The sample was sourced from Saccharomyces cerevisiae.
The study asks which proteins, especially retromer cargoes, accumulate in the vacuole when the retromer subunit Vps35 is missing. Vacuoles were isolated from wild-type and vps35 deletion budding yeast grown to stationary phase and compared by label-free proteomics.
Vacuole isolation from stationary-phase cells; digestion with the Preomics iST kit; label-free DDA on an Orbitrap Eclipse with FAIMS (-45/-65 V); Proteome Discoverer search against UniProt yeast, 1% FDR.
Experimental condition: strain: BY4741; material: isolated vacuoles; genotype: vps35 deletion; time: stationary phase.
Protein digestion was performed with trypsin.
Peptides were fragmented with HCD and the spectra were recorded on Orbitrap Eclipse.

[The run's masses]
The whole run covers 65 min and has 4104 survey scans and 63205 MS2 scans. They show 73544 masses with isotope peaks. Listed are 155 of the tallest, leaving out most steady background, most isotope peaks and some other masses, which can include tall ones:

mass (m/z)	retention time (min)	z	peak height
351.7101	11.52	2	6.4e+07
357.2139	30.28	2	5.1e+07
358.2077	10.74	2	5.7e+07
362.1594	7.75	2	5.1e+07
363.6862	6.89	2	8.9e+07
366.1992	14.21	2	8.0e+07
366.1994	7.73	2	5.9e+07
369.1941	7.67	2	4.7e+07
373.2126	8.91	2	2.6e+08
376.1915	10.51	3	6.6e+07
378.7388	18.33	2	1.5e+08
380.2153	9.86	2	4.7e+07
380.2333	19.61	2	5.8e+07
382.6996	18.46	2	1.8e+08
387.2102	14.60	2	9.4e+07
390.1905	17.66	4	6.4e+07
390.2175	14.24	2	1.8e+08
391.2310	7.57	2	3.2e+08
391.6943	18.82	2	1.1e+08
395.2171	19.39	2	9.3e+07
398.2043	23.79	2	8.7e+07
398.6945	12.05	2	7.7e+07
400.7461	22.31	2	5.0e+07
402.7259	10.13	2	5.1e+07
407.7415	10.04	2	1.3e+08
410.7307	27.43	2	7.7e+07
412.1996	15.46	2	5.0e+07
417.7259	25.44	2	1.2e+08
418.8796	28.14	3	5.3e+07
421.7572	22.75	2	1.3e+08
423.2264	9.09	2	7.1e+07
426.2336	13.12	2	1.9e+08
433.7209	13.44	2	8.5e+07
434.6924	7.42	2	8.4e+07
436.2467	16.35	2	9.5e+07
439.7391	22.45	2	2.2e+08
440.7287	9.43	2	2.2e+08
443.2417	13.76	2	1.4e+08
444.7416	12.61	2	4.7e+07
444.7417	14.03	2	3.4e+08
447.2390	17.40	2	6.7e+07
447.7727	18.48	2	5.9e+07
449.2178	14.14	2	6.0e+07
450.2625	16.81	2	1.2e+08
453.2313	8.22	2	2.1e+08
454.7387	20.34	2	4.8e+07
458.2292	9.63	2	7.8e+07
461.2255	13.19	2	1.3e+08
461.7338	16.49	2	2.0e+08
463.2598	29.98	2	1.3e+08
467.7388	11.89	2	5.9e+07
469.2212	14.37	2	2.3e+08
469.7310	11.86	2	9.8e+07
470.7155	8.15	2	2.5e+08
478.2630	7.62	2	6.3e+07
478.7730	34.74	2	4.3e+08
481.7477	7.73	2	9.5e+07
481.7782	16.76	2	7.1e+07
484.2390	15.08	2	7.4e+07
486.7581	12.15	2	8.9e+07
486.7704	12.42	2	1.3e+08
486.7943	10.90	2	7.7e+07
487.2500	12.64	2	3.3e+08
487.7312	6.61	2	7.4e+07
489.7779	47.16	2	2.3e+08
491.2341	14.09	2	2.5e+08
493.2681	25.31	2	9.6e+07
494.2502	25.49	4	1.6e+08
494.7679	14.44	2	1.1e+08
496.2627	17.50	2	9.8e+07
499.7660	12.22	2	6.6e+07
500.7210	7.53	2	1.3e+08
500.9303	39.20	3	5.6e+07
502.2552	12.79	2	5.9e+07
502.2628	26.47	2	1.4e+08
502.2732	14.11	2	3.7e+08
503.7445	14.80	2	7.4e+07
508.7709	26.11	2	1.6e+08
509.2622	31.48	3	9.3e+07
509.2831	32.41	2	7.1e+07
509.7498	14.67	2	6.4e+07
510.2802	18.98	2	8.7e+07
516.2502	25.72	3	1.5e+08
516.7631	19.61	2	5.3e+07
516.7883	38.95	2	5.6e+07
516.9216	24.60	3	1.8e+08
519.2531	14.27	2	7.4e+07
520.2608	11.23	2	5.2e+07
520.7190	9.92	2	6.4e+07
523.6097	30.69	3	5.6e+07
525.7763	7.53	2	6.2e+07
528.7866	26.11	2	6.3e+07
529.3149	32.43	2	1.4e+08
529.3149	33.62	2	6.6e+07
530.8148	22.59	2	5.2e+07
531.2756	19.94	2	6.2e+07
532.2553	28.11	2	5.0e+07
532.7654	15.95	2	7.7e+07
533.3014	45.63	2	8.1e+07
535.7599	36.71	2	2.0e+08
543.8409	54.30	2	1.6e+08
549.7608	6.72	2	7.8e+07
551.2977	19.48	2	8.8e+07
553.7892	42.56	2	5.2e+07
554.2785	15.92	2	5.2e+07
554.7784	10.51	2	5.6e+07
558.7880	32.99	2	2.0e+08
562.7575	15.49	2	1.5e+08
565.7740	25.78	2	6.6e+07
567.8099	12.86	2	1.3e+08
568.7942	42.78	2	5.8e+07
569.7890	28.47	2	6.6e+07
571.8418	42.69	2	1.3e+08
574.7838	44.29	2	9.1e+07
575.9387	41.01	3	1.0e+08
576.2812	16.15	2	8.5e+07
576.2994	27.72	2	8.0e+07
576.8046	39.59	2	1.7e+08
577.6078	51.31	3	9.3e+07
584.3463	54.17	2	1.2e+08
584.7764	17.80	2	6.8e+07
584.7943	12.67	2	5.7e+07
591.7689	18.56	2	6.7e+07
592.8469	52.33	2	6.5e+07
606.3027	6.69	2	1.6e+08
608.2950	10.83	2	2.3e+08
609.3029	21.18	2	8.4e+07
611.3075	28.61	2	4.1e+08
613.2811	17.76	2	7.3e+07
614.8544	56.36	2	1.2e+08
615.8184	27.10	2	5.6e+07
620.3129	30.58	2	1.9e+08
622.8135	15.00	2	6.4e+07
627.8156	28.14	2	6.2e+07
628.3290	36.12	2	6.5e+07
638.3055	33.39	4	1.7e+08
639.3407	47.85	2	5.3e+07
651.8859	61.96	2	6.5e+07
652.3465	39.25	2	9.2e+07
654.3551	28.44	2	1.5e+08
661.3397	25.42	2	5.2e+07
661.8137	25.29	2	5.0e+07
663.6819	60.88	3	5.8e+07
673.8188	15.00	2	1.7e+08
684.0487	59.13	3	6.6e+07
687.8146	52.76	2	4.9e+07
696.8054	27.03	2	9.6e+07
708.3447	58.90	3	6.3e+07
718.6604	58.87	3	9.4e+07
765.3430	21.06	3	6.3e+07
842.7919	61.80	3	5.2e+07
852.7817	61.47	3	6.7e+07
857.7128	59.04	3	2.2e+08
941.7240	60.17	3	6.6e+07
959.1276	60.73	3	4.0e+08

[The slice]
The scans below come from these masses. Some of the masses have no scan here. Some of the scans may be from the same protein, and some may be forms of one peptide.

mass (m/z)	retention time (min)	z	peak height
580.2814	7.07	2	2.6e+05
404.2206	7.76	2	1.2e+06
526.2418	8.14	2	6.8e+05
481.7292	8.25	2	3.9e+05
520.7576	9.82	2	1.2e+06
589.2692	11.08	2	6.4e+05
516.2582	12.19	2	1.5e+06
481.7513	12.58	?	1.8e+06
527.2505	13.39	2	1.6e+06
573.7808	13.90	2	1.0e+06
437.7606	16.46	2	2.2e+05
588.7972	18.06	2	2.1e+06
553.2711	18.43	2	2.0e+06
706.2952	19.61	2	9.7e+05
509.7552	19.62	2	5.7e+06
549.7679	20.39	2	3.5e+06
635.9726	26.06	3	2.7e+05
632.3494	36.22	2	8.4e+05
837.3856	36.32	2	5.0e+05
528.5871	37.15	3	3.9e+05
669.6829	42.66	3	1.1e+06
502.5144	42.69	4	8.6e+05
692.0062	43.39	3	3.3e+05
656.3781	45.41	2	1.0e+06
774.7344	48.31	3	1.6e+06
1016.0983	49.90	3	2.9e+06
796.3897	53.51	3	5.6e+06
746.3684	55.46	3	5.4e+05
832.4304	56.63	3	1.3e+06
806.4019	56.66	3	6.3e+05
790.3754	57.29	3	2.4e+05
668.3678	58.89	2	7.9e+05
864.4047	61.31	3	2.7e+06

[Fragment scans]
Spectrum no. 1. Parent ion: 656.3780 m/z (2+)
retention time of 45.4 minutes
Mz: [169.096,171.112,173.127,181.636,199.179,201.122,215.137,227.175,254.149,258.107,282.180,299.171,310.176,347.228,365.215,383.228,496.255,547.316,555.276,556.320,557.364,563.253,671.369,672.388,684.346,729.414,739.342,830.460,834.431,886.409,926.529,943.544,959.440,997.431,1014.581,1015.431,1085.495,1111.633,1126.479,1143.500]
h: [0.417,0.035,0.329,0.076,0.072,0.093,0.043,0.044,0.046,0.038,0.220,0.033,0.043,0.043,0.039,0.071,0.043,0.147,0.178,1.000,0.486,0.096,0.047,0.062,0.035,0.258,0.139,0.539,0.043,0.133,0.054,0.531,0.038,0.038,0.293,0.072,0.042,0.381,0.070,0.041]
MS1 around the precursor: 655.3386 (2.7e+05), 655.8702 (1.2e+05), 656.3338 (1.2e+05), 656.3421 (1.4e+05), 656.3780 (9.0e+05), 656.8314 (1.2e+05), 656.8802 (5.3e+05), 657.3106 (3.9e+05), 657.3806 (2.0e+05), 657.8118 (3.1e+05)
Fragment assignments: 169.096 [internal PA]; 173.127 [a(2)]; 201.122 [b(2)]; 215.137 [internal LT]; 282.180 [internal PAL]; 347.228 [y(3)]; 383.228 [internal PALT]; 547.316 [y(11)-H2O++]; 555.276 [internal PALTGD]; 556.320 [y(11)++]; 557.364 [y(5)]; 672.388 [y(6)]; 729.414 [y(7)]; 830.460 [y(8)]; 834.431 [b(9)-H2O]; 943.544 [y(9)]; 1014.581 [y(10)]; 1111.633 [y(11)]
Match: TVPALTGDPLSIK 99%

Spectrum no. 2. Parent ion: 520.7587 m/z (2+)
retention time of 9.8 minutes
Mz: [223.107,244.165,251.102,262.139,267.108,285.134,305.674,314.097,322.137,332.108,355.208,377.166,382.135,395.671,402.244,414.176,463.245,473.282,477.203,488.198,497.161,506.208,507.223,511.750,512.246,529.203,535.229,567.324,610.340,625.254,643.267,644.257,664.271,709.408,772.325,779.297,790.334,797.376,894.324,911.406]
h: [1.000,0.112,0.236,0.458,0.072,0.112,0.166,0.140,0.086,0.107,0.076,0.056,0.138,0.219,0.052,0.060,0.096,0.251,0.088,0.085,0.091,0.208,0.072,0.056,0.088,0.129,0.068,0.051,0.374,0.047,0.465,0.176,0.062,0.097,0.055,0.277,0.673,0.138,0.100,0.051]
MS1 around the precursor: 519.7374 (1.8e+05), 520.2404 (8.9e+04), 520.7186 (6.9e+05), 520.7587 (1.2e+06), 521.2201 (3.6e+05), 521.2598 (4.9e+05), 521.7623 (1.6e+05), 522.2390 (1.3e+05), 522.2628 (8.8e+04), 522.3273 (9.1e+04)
Fragment assignments: 305.674 [y(5)++]; 314.097 [b(3)-H2O]; 332.108 [b(3)]; 355.208 [y(6)++]; 402.244 [y(3)]; 463.245 [y(8)++]; 473.282 [y(4)]; 511.750 [prec-H2O++]; 512.246 [prec-NH3++]; 610.340 [y(5)]; 709.408 [y(6)]
Match: DSEVHALNR 99%
Further peaks fit a co-eluting peptide: SYFHEDDK (2+), giving 251.102 [b(2)]; 262.139 [y(2)]; 377.166 [y(3)]; 506.208 [y(4)]; 535.229 [b(4)]; 643.267 [y(5)]; 664.271 [b(5)]; 779.297 [b(6)]; 790.334 [y(6)]; 894.324 [b(7)]

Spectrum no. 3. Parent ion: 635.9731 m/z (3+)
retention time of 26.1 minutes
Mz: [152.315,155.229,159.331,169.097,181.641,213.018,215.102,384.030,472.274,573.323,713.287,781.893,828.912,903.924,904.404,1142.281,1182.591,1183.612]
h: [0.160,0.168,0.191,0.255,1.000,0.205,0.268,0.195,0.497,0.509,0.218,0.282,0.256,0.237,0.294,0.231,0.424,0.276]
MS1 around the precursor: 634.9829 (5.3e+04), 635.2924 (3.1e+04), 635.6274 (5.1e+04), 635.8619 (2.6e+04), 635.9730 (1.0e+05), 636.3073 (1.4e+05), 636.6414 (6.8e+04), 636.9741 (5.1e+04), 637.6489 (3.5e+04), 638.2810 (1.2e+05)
Fragment assignments: 215.102 [b(2)]; 472.274 [y(4)]; 573.323 [y(5)]; 781.893 [y(14)++]; 903.924 [y(16)++]; 1182.591 [y(11)]
Match: VDEWGHPNNNGITPVEK 90%

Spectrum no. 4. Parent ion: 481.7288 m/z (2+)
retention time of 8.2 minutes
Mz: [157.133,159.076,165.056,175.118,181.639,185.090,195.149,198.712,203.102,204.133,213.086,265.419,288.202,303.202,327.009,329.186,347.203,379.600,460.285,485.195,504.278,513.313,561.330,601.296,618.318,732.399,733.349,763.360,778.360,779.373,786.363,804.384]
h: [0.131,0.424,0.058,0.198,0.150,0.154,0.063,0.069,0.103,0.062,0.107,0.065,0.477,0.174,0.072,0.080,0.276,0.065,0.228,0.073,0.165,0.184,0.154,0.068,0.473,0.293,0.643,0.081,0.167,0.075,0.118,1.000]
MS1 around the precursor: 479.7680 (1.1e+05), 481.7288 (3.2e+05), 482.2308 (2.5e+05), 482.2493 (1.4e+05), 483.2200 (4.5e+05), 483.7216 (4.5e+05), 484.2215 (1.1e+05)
Fragment assignments: 159.076 [b(2)]; 175.118 [y(1)]; 288.202 [y(2)]; 504.278 [y(4)]; 601.296 [y(5)-NH3]; 618.318 [y(5)]; 733.349 [y(6)]; 786.363 [y(7)-H2O]; 804.384 [y(7)]
Match: SAADNTDLR 99%

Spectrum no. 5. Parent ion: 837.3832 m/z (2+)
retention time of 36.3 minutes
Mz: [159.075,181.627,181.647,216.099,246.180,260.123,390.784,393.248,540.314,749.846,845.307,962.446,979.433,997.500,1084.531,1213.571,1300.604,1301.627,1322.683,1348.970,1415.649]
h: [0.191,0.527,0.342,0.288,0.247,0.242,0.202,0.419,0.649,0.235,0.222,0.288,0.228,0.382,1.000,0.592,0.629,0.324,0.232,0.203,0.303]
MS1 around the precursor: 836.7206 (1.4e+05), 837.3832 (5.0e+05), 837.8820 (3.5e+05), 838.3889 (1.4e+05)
Fragment assignments: 159.075 [b(2)]; 216.099 [internal TN]; 246.180 [y(2)]; 260.123 [b(3)]; 393.248 [y(3)]; 540.314 [y(4)]; 749.846 [y(13)-NH3++]; 997.500 [y(8)]; 1084.531 [y(9)]; 1213.571 [y(10)]; 1300.604 [y(11)]
Match: SATNSESDNEVFFVK 99%

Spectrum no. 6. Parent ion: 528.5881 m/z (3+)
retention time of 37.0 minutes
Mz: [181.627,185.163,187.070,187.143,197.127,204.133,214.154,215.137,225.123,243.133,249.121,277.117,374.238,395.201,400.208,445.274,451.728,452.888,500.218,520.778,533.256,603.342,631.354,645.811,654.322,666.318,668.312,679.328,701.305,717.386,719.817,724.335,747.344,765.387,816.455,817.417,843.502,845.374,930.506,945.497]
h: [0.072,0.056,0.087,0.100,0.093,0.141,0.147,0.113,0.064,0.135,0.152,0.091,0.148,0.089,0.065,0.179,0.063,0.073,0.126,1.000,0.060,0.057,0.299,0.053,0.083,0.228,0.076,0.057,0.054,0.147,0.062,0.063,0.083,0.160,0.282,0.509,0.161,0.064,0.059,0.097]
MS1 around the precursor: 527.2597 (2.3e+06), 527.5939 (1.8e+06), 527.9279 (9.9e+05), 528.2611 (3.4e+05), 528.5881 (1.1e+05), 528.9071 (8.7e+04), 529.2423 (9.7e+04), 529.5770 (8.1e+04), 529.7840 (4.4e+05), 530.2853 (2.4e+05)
Fragment assignments: 249.121 [a(2)]; 277.117 [b(2)]; 395.201 [y(3)]; 451.728 [y(8)++]; 533.256 [y(9)++]; 645.811 [y(11)-NH3++]; 654.322 [y(11)++]; 666.318 [y(6)]; 765.387 [y(7)]
Match: FEEIYHVGVDYGR 99%

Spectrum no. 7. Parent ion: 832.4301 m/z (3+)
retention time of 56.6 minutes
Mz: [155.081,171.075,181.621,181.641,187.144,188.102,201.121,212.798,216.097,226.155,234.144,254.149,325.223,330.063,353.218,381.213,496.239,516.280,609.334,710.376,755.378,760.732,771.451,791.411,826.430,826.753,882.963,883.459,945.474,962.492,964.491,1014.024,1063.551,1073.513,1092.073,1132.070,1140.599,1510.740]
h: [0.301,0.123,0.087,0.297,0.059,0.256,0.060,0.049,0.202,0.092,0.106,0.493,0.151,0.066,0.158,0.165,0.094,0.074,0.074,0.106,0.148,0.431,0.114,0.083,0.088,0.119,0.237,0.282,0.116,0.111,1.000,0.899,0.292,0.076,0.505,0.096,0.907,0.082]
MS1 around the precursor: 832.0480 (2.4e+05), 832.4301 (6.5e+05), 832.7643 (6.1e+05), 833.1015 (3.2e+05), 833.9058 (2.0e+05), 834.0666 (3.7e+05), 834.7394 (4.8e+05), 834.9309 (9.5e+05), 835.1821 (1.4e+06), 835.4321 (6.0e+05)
Fragment assignments: 155.081 [internal PG]; 188.102 [a(2)]; 216.097 [b(2)]; 234.144 [y(2)]; 254.149 [internal PGV]; 353.218 [internal PGVV]; 381.213 [y(3)]; 496.239 [y(4)]; 516.280 [internal PGVVY]; 710.376 [y(6)]; 755.378 [y(13)++]; 760.732 [y(20)+++]; 826.430 [prec-H2O+++]; 826.753 [prec-NH3+++]; 882.963 [y(15)++]; 883.459 [y(15)++ isotope]; 964.491 [y(16)++]; 1014.024 [y(17)++]; 1063.551 [y(18)++]; 1073.513 [y(9)]; 1092.073 [y(19)++]; 1132.070 [y(20)-NH3++]; 1140.599 [y(20)++]
Match: NTPGVVYVRPPIEEYATLDFSK 99%

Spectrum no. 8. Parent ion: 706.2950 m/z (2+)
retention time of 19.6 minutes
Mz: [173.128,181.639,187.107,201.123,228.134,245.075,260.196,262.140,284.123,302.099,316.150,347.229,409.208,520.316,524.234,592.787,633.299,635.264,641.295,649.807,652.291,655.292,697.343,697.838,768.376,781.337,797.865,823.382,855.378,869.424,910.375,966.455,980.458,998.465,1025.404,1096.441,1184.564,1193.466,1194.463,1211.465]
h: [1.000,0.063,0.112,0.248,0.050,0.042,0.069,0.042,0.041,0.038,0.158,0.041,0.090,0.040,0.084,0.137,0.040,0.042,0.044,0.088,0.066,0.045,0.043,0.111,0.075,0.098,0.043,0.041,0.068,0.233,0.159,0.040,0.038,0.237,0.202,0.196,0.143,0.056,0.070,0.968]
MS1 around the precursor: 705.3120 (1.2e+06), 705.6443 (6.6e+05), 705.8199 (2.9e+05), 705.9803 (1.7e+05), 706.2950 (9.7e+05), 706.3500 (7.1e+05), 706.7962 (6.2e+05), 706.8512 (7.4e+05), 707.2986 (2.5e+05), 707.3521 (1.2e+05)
Fragment assignments: 173.128 [a(2)]; 201.123 [b(2)]; 245.075 [internal DE]; 262.140 [y(2)]; 302.099 [internal DAD]; 316.150 [b(3)]; 409.208 [y(3)]; 524.234 [y(4)]; 635.264 [y(5)-NH3]; 652.291 [y(5)]; 781.337 [y(6)]; 910.375 [y(7)]; 1025.404 [y(8)]; 1096.441 [y(9)]; 1193.466 [y(10)-H2O]; 1194.463 [y(10)-H2O isotope]; 1211.465 [y(10)]
Match: TVDADEEQDFDK 99%

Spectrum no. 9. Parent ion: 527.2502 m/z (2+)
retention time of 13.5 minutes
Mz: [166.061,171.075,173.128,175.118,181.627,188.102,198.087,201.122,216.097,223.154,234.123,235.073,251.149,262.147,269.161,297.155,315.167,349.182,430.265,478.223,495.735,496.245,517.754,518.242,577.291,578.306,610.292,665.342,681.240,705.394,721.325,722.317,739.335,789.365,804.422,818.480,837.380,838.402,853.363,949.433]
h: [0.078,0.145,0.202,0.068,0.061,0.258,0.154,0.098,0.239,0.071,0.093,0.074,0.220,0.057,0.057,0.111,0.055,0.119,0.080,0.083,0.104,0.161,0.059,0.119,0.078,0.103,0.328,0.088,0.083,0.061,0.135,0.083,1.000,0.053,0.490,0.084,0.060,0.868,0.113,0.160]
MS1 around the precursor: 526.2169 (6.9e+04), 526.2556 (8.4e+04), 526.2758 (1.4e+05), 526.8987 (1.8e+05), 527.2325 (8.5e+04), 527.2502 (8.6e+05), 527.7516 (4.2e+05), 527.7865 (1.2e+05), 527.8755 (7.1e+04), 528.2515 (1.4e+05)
Fragment assignments: 173.128 [internal TV-CO]; 175.118 [y(1)]; 188.102 [a(2)]; 198.087 [b(2)-H2O]; 201.122 [internal TV]; 216.097 [b(2)]; 262.147 [y(2)]; 297.155 [b(3)-H2O]; 315.167 [b(3)]; 349.182 [y(3)]; 496.245 [y(4)]; 518.242 [prec-H2O++]; 610.292 [y(5)]; 721.325 [y(6)-H2O]; 739.335 [y(6)]; 838.402 [y(7)]
Match: NTVENFSSR 99%

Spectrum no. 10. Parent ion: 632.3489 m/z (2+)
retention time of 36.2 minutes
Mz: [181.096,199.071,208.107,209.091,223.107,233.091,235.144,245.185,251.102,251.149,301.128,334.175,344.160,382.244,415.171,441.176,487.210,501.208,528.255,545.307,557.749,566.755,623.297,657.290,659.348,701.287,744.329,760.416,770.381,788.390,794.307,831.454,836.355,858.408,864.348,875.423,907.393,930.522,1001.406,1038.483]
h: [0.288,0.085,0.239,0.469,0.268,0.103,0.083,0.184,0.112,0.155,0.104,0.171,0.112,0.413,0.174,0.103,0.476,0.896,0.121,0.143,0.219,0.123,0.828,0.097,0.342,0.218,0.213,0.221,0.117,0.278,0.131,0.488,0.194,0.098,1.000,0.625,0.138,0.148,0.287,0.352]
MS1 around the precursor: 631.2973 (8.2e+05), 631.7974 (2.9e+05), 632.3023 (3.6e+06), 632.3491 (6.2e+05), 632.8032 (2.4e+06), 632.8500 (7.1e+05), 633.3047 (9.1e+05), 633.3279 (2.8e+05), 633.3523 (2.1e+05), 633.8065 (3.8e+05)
Fragment assignments: 334.175 [b(3)]; 760.416 [y(7)]; 831.454 [y(8)]; 930.522 [y(9)]
Match: LGYVASVNALEK 90%

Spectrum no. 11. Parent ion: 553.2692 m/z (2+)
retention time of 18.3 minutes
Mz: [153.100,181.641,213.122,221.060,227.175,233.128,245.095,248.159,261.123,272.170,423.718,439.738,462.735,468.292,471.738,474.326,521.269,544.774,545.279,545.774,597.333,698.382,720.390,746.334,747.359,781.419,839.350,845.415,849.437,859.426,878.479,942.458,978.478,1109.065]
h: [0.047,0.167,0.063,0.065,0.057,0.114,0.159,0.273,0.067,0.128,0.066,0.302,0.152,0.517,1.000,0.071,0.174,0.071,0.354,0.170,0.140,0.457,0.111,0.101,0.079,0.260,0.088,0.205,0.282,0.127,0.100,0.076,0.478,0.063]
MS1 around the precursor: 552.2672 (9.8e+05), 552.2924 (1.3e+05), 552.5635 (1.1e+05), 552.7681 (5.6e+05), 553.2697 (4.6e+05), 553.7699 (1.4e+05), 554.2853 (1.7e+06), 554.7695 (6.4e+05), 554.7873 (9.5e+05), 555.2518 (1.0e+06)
Fragment assignments: 233.128 [a(2)]; 245.095 [internal PM[+15.9949]]; 261.123 [b(2)]; 272.170 [y(2)]; 439.738 [y(8)-CH4SO++]; 462.735 [y(8)-H2O++]; 468.292 [y(4)]; 471.738 [y(8)++]; 521.269 [prec-CH4SO++]; 597.333 [y(5)]; 698.382 [y(6)]; 781.419 [y(7)-CH4SO]; 845.415 [y(7)]
Match: YPM[+15.9949]TEPVPR 99%

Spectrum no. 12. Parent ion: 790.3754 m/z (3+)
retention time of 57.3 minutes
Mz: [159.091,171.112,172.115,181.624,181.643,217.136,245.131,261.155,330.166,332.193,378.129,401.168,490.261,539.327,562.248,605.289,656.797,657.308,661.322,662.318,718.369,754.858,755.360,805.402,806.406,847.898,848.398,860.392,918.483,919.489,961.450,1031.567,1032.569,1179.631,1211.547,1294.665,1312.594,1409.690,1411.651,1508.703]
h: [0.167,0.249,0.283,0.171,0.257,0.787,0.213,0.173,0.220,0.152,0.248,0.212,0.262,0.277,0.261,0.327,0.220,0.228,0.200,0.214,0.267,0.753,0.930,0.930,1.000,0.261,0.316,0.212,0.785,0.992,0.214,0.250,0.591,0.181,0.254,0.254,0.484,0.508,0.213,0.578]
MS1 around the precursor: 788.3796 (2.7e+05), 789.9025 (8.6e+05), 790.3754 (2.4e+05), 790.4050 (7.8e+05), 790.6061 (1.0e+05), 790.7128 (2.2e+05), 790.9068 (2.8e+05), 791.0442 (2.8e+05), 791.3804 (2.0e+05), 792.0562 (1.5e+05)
Fragment assignments: 159.091 [imm(W)]; 217.136 [a(2)]; 245.131 [b(2)]; 330.166 [internal LTD]; 656.797 [y(11)++]; 754.858 [y(13)++]; 755.360 [y(13)++ isotope]; 847.898 [y(14)++]; 848.398 [y(14)++ isotope]; 860.392 [y(7)]; 961.450 [y(8)]; 1211.547 [y(10)]; 1312.594 [y(11)]; 1411.651 [y(12)]; 1508.703 [y(13)]
Match: MLTDLTWPVTSYTTGHEFNR 90%

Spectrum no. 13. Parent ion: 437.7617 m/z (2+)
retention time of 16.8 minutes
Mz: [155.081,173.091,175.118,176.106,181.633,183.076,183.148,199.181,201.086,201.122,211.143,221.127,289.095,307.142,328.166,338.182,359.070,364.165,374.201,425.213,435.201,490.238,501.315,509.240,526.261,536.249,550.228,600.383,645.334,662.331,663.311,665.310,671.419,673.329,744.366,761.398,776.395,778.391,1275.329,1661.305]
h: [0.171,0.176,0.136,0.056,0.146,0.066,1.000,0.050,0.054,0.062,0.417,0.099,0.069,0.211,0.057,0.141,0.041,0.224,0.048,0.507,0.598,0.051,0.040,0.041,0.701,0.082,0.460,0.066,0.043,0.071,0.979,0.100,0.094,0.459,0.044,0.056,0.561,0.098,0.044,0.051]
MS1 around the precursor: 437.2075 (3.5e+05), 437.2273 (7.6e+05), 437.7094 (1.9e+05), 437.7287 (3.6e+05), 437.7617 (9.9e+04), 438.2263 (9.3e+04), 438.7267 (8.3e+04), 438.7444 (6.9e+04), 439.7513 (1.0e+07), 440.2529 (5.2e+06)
Fragment assignments: none
Match: no reliable match

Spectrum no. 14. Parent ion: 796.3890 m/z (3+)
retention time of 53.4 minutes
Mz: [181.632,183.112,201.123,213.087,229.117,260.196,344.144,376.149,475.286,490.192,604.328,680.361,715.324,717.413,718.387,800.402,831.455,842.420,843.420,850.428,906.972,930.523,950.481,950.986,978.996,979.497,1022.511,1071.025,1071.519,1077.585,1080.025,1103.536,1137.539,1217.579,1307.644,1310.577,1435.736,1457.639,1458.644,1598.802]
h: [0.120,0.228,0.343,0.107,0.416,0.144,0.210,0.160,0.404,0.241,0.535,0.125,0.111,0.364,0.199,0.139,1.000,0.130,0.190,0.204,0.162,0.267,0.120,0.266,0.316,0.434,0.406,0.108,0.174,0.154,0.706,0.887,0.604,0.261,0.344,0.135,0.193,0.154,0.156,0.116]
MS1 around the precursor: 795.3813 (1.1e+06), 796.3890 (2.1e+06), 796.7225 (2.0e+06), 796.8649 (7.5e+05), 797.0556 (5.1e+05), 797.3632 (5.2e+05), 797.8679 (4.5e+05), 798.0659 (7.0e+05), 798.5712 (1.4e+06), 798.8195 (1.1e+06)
Fragment assignments: 201.123 [a(2)]; 229.117 [b(2)]; 260.196 [y(2)]; 344.144 [b(3)]; 475.286 [y(4)]; 604.328 [y(5)]; 717.413 [y(6)]; 831.455 [y(7)]; 850.428 [y(14)++]; 906.972 [y(15)++]; 930.523 [y(8)]; 950.481 [y(16)++]; 950.986 [y(16)++ isotope]; 978.996 [y(17)++]; 979.497 [y(17)++ isotope]; 1022.511 [y(18)++]; 1071.025 [y(19)-H2O++]; 1071.519 [y(19)-NH3++]; 1077.585 [y(9)]; 1080.025 [y(19)++]; 1137.539 [y(20)++]; 1307.644 [y(11)]; 1310.577 [b(12)]; 1435.736 [y(12)]; 1457.639 [b(13)]; 1458.644 [b(13) isotope]; 1598.802 [y(13)]
Match: LDDSGSLTYKDDFVNLESQLK 99%
Further peaks fit a co-eluting peptide: DPYNPYYLDFASK (2+), giving 213.087 [b(2)]; 376.149 [b(3)]; 490.192 [b(4)]; 680.361 [y(6)]; 843.420 [y(7)]; 1103.536 [y(9)]; 1217.579 [y(10)]

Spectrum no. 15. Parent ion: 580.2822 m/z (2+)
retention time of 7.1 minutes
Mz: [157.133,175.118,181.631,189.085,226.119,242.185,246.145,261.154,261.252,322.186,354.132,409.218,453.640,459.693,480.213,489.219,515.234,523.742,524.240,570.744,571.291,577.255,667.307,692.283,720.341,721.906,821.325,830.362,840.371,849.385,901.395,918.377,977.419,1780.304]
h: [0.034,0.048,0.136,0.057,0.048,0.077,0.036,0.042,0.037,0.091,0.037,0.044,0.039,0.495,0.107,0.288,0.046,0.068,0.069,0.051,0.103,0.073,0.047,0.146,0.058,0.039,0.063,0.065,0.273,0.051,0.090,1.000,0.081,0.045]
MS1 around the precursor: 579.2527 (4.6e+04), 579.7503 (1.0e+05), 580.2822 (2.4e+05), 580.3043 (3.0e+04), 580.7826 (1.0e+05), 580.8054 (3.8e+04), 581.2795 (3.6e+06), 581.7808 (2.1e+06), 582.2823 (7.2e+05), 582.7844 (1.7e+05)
Fragment assignments: 175.118 [y(1)]; 242.185 [b(2)]; 459.693 [y(8)++]; 523.742 [y(9)++]; 524.240 [y(9)++ isotope]; 577.255 [y(5)]; 692.283 [y(6)]; 821.325 [y(7)]; 918.377 [y(8)]
Match: LKPEDSDAER 99%
Further peaks fit a co-eluting peptide: ALHSEEYANK (2+), giving 261.154 [y(2)]; 322.186 [b(3)]; 409.218 [b(4)]; 667.307 [b(6)]; 830.362 [b(7)]; 840.371 [y(7)]

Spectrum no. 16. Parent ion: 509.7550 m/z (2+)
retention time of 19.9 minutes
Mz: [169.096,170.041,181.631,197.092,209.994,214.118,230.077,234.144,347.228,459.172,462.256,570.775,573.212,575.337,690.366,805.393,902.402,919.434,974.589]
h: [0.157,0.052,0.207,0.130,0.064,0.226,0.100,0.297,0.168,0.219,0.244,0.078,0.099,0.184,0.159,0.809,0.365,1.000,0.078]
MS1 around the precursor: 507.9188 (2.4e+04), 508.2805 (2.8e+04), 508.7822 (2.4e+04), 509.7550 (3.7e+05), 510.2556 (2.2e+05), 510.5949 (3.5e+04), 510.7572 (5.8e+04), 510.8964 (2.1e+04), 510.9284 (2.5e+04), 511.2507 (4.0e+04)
Fragment assignments: 197.092 [b(2)-NH3]; 214.118 [b(2)]; 230.077 [internal ND]; 234.144 [y(2)]; 347.228 [y(3)]; 459.172 [internal DDLD]; 462.256 [y(4)]; 575.337 [y(5)]; 690.366 [y(6)]; 805.393 [y(7)]; 902.402 [y(8)-NH3]; 919.434 [y(8)]
Match: VNDDLDISK 99%

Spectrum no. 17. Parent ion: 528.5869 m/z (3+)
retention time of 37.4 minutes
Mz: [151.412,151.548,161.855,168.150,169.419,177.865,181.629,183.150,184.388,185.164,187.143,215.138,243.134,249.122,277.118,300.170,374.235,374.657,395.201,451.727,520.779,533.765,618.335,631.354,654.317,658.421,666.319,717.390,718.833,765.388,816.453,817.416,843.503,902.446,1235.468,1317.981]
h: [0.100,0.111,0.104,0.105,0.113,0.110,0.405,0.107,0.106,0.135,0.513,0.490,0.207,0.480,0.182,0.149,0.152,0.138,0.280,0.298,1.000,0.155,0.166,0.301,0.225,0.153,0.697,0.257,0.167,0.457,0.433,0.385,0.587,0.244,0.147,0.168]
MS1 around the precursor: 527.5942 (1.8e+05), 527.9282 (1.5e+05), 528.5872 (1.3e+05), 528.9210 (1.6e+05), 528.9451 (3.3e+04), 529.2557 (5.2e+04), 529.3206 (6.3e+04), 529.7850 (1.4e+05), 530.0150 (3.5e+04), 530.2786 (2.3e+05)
Same precursor as scan 6 and at about the same time. The peaks in common include that scan's b(2), y(3), y(6), y(7), y(8)++ and y(11)++.
Fragment assignments: 249.122 [a(2)]; 277.118 [b(2)]; 395.201 [y(3)]; 451.727 [y(8)++]; 654.317 [y(11)++]; 666.319 [y(6)]; 765.388 [y(7)]; 902.446 [y(8)]
Match: FEEIYHVGVDYGR 99%

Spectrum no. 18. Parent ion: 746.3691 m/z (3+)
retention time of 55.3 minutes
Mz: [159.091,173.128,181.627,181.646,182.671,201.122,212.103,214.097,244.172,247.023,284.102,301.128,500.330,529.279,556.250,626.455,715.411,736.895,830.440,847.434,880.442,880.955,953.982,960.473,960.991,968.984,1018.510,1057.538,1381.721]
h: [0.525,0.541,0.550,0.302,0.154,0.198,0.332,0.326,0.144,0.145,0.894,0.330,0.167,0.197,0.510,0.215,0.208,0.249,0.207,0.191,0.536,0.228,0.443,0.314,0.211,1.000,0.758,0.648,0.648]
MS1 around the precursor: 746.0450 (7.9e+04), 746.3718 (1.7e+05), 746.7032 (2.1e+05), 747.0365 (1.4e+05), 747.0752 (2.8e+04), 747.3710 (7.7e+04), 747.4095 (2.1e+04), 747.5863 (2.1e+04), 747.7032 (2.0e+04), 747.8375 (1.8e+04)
Fragment assignments: 159.091 [imm(W)]; 212.103 [internal NP]; 284.102 [b(2)-NH3]; 301.128 [b(2)]; 529.279 [y(9)++]; 556.250 [internal PFSSH]; 715.411 [y(6)]; 960.473 [y(17)-NH3++]; 968.984 [y(17)++]; 1057.538 [y(9)]; 1381.721 [y(12)]
Match: WNPFSSHPNIPNMAEIQVR 60%; none of these 40%

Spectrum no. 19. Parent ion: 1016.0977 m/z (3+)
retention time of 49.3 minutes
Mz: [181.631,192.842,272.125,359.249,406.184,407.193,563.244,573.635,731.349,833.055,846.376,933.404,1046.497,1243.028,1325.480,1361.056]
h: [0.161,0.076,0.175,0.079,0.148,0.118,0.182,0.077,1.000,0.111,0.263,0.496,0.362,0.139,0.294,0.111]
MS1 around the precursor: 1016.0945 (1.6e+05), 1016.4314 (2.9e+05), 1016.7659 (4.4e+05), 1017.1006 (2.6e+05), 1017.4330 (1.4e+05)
Fragment assignments: 272.125 [b(3)]; 406.184 [y(3)]; 563.244 [b(5)]; 731.349 [y(6)]; 846.376 [y(7)]; 933.404 [y(8)]; 1046.497 [y(9)]
Match: GVDYQPGGSSGYDADSDTDILSDPEVC[+57.0215]AR 90%

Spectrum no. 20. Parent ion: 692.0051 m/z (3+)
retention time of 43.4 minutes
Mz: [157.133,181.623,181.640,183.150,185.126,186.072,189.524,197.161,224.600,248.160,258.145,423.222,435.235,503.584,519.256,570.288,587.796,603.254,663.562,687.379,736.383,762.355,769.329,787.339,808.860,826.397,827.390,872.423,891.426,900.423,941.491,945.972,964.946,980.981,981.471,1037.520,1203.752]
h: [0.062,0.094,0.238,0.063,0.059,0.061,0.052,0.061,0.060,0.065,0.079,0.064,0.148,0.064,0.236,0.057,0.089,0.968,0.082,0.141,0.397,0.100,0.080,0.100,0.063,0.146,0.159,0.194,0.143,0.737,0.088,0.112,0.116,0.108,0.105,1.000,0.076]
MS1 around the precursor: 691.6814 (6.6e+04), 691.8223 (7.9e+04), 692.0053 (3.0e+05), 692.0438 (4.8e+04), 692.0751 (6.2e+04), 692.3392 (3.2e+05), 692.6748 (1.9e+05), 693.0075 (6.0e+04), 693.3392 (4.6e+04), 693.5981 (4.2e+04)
Fragment assignments: 258.145 [y(2)-H2O]; 423.222 [y(3)]; 435.235 [internal PSLH]; 587.796 [y(9)++]; 603.254 [b(5)]; 736.383 [y(12)++]; 769.329 [b(7)-H2O]; 787.339 [b(7)]; 826.397 [b(14)++]; 827.390 [y(6)]; 872.423 [a(8)]; 891.426 [b(15)-NH3++]; 900.423 [b(8)]; 1037.520 [y(8)]
Match: RMEADPSLHPLFEQFEK 90%

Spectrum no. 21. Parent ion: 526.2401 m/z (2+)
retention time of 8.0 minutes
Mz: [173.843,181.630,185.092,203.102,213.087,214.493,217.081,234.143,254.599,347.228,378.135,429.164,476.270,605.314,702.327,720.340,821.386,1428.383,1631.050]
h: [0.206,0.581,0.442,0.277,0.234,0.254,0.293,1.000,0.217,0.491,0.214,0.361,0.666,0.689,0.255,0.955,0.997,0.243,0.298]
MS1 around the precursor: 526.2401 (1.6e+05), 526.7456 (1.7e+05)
Fragment assignments: 203.102 [a(2)]; 213.087 [b(2)-H2O]; 217.081 [internal TD]; 234.143 [y(2)]; 347.228 [y(3)]; 429.164 [b(4)-H2O]; 476.270 [y(4)]; 605.314 [y(5)]; 702.327 [y(6)-H2O]; 720.340 [y(6)]; 821.386 [y(7)]
Match: ETTDEEISK 99%

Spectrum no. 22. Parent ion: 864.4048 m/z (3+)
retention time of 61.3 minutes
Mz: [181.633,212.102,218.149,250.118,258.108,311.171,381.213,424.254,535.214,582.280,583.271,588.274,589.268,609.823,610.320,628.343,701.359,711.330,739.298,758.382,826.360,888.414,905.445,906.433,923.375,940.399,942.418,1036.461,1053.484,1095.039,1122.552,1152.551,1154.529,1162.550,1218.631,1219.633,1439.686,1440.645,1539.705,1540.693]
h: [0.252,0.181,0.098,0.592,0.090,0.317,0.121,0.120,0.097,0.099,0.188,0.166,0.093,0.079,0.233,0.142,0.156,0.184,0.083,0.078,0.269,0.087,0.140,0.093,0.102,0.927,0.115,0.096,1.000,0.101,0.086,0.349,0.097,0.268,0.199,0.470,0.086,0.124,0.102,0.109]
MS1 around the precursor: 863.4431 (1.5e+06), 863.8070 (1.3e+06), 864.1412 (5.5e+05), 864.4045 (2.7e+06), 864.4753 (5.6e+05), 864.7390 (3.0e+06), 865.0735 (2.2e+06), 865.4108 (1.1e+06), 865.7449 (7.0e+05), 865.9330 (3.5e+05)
Fragment assignments: 212.102 [internal PN]; 218.149 [y(2)]; 250.118 [a(2)]; 311.171 [internal PNV]; 381.213 [y(3)]; 424.254 [internal PNVL]; 583.271 [y(5)]; 588.274 [b(5)]; 628.343 [internal PNVLGF]; 701.359 [b(6)]; 711.330 [y(6)]; 758.382 [b(7)]; 826.360 [y(7)]; 905.445 [b(8)]; 923.375 [y(8)-NH3]; 940.399 [y(8)]; 1036.461 [y(9)-NH3]; 1053.484 [y(9)]; 1152.551 [y(10)]
Match: NYPNVLGFFSGNEVINDQSDYAK 99%

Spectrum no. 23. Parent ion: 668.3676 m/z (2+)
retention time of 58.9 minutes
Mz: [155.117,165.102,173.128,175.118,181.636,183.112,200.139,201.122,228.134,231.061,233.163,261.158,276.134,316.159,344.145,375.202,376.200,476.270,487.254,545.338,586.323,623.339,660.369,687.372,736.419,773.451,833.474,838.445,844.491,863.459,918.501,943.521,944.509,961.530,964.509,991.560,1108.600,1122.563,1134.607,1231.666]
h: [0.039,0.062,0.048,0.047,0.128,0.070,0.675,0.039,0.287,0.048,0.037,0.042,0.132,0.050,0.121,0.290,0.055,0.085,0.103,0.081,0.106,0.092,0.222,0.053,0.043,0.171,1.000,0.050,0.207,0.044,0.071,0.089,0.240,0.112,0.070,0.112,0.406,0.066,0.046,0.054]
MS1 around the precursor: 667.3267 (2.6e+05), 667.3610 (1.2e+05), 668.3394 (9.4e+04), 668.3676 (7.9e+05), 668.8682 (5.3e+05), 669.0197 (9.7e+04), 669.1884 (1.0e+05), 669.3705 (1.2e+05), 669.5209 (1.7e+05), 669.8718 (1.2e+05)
Fragment assignments: 173.128 [internal VT-CO]; 183.112 [internal VT-H2O]; 200.139 [a(2)]; 201.122 [internal VT]; 228.134 [b(2)]; 233.163 [internal LF-CO]; 261.158 [internal LF]; 276.134 [internal FQ]; 375.202 [b(3)]; 476.270 [y(4)]; 487.254 [internal PLFE]; 586.323 [internal PLFEV]; 623.339 [y(5)]; 687.372 [internal PLFEVT]; 736.419 [y(6)]; 833.474 [y(7)]; 943.521 [y(8)-H2O]; 944.509 [y(8)-NH3]; 961.530 [y(8)]; 1108.600 [y(9)]
Match: NLFQPLFEVTK 99%

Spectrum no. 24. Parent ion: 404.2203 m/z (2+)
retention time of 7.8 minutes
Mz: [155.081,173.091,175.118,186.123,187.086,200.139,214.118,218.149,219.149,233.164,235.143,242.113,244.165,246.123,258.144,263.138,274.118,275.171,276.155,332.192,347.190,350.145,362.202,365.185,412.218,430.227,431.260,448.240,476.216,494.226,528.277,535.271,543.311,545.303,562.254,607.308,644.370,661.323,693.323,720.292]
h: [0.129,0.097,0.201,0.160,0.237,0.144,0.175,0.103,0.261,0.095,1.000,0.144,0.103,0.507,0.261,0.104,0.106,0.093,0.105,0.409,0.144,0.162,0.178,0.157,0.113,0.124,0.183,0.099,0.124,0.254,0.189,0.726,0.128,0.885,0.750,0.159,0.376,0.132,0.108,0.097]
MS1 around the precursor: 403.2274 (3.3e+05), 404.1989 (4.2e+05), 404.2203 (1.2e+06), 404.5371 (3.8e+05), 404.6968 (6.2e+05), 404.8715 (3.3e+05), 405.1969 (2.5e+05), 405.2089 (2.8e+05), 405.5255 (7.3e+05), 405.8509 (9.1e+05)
Fragment assignments: 235.143 [a(2)]; 258.144 [y(2)-NH3]; 263.138 [b(2)]; 275.171 [y(2)]; 332.192 [y(3)]; 431.260 [y(4)]; 528.277 [y(5)-NH3]; 545.303 [y(5)]; 644.370 [y(6)]; 661.323 [b(6)]
Match: YVNVGQK 99%

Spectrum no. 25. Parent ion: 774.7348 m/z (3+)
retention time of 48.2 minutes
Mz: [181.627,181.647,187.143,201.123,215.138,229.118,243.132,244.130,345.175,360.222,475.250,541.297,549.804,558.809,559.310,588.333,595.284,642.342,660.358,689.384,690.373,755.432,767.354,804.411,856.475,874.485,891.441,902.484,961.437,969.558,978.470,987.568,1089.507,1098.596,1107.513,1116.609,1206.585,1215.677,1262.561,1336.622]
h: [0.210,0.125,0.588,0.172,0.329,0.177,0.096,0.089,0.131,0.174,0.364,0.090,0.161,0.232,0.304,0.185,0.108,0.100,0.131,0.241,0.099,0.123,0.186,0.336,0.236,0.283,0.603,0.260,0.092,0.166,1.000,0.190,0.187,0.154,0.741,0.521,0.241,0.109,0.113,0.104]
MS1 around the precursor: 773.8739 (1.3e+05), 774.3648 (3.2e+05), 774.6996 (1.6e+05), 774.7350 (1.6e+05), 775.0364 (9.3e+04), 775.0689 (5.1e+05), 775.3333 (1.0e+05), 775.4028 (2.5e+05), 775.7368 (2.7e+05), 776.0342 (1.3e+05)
Fragment assignments: 187.143 [a(2)]; 201.123 [internal EV-CO]; 215.138 [b(2)]; 229.118 [internal EV]; 243.132 [internal LE]; 244.130 [internal GK[+58.0055]]; 345.175 [internal TGK[+58.0055]]; 360.222 [y(3)]; 475.250 [y(4)]; 541.297 [b(5)-H2O]; 549.804 [b(10)-H2O++]; 558.809 [b(10)++]; 559.310 [b(5)]; 588.333 [y(5)]; 595.284 [y(11)-NH3++]; 642.342 [b(6)-H2O]; 660.358 [b(6)]; 689.384 [y(6)]; 755.432 [b(7)-H2O]; 804.411 [y(7)]; 856.475 [b(8)-H2O]; 874.485 [b(8)]; 891.441 [y(8)]; 961.437 [y(9)-NH3]; 969.558 [b(9)-H2O]; 978.470 [y(9)]; 987.568 [b(9)]; 1089.507 [y(10)-H2O]; 1098.596 [b(10)-H2O]; 1107.513 [y(10)]; 1116.609 [b(10)]; 1206.585 [y(11)]; 1215.677 [b(11)]
Match: TLTGK[+58.0055]TITLEVESSDTIDNVK 70%; none of these 30%

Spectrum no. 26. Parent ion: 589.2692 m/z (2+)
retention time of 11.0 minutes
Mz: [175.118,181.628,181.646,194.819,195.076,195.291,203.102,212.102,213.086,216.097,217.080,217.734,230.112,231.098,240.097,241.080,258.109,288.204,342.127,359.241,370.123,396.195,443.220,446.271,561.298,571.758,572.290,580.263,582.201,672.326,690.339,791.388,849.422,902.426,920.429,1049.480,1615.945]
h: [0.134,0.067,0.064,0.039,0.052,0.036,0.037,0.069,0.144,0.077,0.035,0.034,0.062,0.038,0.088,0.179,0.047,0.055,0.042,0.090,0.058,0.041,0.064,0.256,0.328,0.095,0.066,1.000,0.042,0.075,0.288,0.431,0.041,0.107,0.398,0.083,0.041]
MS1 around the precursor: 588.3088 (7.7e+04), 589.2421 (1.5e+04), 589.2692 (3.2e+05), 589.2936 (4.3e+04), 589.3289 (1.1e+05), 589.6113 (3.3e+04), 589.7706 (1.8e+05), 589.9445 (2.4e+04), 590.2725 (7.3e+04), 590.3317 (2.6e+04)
Fragment assignments: 175.118 [y(1)]; 203.102 [internal ET-CO]; 213.086 [internal ET-H2O]; 230.112 [a(2)]; 231.098 [internal ET]; 240.097 [b(2)-H2O]; 241.080 [b(2)-NH3]; 258.109 [b(2)]; 288.204 [y(2)]; 359.241 [y(3)]; 370.123 [b(3)-NH3]; 396.195 [y(7)++]; 446.271 [y(4)]; 561.298 [y(5)]; 580.263 [prec-H2O++]; 672.326 [y(6)-H2O]; 690.339 [y(6)]; 791.388 [y(7)]; 902.426 [y(8)-H2O]; 920.429 [y(8)]; 1049.480 [y(9)]
Match: QEETEDSALR 99%

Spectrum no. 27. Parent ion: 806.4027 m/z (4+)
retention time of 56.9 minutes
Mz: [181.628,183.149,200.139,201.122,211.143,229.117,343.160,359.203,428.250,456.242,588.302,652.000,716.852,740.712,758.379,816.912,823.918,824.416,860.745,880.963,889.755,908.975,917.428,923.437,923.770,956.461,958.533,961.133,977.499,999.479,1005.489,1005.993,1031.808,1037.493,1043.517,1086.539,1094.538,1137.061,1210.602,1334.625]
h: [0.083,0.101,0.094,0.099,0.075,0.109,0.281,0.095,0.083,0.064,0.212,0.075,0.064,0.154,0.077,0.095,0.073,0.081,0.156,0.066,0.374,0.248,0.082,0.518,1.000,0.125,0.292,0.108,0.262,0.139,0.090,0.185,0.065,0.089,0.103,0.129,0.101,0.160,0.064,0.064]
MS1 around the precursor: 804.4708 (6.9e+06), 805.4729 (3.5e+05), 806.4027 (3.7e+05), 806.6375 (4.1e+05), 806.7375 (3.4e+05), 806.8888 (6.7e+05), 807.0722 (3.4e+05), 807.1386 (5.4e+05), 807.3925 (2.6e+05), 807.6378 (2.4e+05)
Fragment assignments: none
Match: none found

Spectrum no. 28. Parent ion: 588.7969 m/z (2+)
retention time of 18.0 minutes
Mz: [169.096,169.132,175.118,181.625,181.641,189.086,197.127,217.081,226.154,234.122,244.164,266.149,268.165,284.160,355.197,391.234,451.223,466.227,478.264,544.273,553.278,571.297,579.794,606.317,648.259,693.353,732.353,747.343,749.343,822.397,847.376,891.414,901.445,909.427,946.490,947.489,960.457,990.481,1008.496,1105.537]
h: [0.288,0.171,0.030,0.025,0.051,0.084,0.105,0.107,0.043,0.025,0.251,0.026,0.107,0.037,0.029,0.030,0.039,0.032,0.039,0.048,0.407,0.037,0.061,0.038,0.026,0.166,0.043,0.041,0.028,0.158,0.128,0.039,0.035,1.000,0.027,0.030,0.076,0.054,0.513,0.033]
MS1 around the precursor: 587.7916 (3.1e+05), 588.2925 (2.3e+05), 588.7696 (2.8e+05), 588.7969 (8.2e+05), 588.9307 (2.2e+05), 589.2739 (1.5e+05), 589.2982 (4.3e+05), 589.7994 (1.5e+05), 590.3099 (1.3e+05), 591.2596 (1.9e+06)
Fragment assignments: 169.096 [b(2)]; 169.132 [internal PV-CO]; 189.086 [internal SE-CO]; 197.127 [internal PV]; 217.081 [internal SE]; 226.154 [y(2)-H2O]; 244.164 [y(2)]; 266.149 [internal PVS-H2O]; 268.165 [b(3)]; 284.160 [internal PVS]; 355.197 [b(4)]; 391.234 [y(3)]; 466.227 [b(5)-H2O]; 478.264 [y(4)]; 544.273 [y(10)-H2O++]; 553.278 [y(10)++]; 579.794 [prec-H2O++]; 606.317 [y(5)]; 693.353 [y(6)]; 822.397 [y(7)]; 891.414 [y(8)-H2O]; 909.427 [y(8)]; 990.481 [y(9)-H2O]; 1008.496 [y(9)]
Match: APVSESQSFPK 99%

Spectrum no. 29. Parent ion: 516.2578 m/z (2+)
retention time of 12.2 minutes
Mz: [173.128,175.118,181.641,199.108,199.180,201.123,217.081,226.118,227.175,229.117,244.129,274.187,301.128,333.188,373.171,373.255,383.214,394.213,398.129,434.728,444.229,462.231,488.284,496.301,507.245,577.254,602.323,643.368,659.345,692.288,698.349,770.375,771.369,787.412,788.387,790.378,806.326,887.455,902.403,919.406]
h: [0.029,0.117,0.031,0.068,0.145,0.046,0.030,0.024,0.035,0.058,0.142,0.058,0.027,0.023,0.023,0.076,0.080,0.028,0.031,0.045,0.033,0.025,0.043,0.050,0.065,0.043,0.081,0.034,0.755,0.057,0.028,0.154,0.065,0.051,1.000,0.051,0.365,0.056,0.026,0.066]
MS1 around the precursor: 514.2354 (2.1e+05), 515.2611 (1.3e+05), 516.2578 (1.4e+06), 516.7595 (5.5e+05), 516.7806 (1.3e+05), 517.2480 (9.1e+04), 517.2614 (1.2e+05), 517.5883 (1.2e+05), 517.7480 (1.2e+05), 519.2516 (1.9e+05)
Fragment assignments: 175.118 [y(1)]; 201.123 [internal VE-CO]; 226.118 [b(3)-H2O]; 229.117 [internal VE]; 244.129 [b(3)]; 274.187 [y(2)]; 373.171 [b(4)]; 373.255 [y(3)]; 444.229 [y(8)++]; 488.284 [y(4)]; 602.323 [y(5)]; 659.345 [y(6)]; 770.375 [y(7)-H2O]; 788.387 [y(7)]; 887.455 [y(8)]
Match: SGVEGNDVVR 99%
Further peaks fit a co-eluting peptide: LLNDDEASR (2+), giving 227.175 [b(2)]; 333.188 [y(3)]; 462.231 [y(4)]; 577.254 [y(5)]; 692.288 [y(6)]; 806.326 [y(7)]; 919.406 [y(8)]

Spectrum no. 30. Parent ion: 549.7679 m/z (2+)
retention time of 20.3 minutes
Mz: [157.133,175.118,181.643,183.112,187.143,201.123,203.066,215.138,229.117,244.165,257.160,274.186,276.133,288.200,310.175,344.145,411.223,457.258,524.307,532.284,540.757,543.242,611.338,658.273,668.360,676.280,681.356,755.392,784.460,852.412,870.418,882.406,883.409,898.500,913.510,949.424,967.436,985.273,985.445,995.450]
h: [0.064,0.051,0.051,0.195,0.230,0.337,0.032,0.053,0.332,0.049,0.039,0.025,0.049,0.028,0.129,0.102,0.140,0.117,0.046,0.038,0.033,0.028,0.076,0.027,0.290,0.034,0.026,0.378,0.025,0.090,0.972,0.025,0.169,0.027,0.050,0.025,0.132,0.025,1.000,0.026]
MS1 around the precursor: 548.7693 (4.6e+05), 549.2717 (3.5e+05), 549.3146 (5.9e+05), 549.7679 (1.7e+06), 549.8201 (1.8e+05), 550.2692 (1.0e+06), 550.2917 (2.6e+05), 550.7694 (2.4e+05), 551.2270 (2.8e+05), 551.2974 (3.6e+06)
Against scan 14, this peptide measures about 1288.62 Da lighter. Shared peaks include scan 14's b(2) and b(3). Moved by the same mass: scan 14's y(13) to 310.175 (y(2) here).
Fragment assignments: 187.143 [internal LT-CO]; 201.123 [a(2)]; 203.066 [internal DS]; 215.138 [internal LT]; 229.117 [b(2)]; 310.175 [y(2)]; 344.145 [b(3)]; 411.223 [y(3)]; 524.307 [y(4)]; 611.338 [y(5)]; 668.360 [y(6)]; 755.392 [y(7)]; 852.412 [y(8)-H2O]; 870.418 [y(8)]; 967.436 [y(9)-H2O]; 985.445 [y(9)]
Match: LDDSGSLTYK 99%

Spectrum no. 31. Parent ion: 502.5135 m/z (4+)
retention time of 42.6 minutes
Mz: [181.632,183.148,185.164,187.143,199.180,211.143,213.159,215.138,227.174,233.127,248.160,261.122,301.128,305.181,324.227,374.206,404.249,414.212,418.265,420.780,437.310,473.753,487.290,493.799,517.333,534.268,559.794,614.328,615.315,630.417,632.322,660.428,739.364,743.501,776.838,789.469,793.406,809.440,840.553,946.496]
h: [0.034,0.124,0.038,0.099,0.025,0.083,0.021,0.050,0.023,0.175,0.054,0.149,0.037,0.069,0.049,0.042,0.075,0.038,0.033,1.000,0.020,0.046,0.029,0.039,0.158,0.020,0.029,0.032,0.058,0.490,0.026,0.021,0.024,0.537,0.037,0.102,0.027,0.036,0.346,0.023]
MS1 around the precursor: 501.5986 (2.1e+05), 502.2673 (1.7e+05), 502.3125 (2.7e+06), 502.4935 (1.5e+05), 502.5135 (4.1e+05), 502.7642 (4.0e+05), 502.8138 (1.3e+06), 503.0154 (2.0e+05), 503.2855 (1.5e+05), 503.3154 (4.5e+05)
Fragment assignments: 248.160 [y(2)]; 414.212 [b(3)]; 418.265 [y(4)]; 473.753 [y(8)++]; 559.794 [y(10)++]; 614.328 [b(5)]; 615.315 [y(11)-NH3++]; 739.364 [y(13)-NH3++]; 809.440 [y(7)]; 946.496 [y(8)]
Match: LYHVTFQTAHDYLGLTK 90%

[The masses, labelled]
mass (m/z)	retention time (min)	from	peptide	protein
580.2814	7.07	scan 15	LKPEDSDAER	IRA2
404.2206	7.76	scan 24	YVNVGQK	LCB4
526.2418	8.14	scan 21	ETTDEEISK	MRP8
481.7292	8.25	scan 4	SAADNTDLR	GAS3
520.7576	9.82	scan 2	DSEVHALNR	YHR138C
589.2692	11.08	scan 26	QEETEDSALR	NTE1
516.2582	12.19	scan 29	SGVEGNDVVR	AMD1
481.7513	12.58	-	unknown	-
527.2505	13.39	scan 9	NTVENFSSR	NTE1
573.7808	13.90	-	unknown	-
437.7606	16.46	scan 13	unknown	-
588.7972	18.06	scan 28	APVSESQSFPK	LCB4
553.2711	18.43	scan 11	YPM[+15.9949]TEPVPR	LCB4
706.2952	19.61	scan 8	TVDADEEQDFDK	PRO2
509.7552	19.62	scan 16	VNDDLDISK	GAS3
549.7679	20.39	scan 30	LDDSGSLTYK	GAS3
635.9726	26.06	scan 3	VDEWGHPNNNGITPVEK	MTC1
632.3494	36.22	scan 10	LGYVASVNALEK	NTE1
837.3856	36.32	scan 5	SATNSESDNEVFFVK	GAS3
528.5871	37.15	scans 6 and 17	FEEIYHVGVDYGR	NTE1
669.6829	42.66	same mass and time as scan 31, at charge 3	LYHVTFQTAHDYLGLTK	NTE1
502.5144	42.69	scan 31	LYHVTFQTAHDYLGLTK	NTE1
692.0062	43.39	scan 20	RMEADPSLHPLFEQFEK	RPN9
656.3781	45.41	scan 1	TVPALTGDPLSIK	NTE1
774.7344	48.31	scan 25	TLTGK[+58.0055]TITLEVESSDTIDNVK (uncertain)	RPL40A (or a close relative), if the peptide is right
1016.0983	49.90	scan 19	GVDYQPGGSSGYDADSDTDILSDPEVC[+57.0215]AR	GAS3
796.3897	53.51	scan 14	LDDSGSLTYKDDFVNLESQLK	GAS3
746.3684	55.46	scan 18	WNPFSSHPNIPNMAEIQVR (uncertain)	NTE1, if the peptide is right
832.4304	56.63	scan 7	NTPGVVYVRPPIEEYATLDFSK	NTE1
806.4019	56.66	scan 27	unknown	-
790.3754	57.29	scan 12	MLTDLTWPVTSYTTGHEFNR	NTE1
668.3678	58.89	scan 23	NLFQPLFEVTK	AMD1
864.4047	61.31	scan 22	NYPNVLGFFSGNEVINDQSDYAK	GAS3

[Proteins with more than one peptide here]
- Scans 1, 6, 7, 9, 10, 12, 17, 26 and 31: 8 peptides of Lysophospholipase NTE1 (NTE1, Q04958). These scans cover residues 447-463, 685-694, 1080-1092, 1332-1340, 1441-1460, 1593-1604 and 1607-1641 of its 1679 residues. Scan 18 may belong here too.
- Scans 4, 5, 14, 16, 19, 22 and 30: 7 peptides of Probable 1,3-beta-glucanosyltransferase GAS3 (GAS3, Q03655). These scans cover residues 37-80, 157-179, 209-217, 234-242 and 329-349 of its 524 residues.
- Scans 11, 24 and 28: 3 peptides of Sphingoid long chain base kinase 4 (LCB4, Q12246). These scans cover residues 84-90, 126-136 and 486-494 of its 624 residues.
- Scans 23 and 29: 2 peptides of AMP deaminase (AMD1, P15274). These scans cover residues 540-550 and 766-775 of its 810 residues.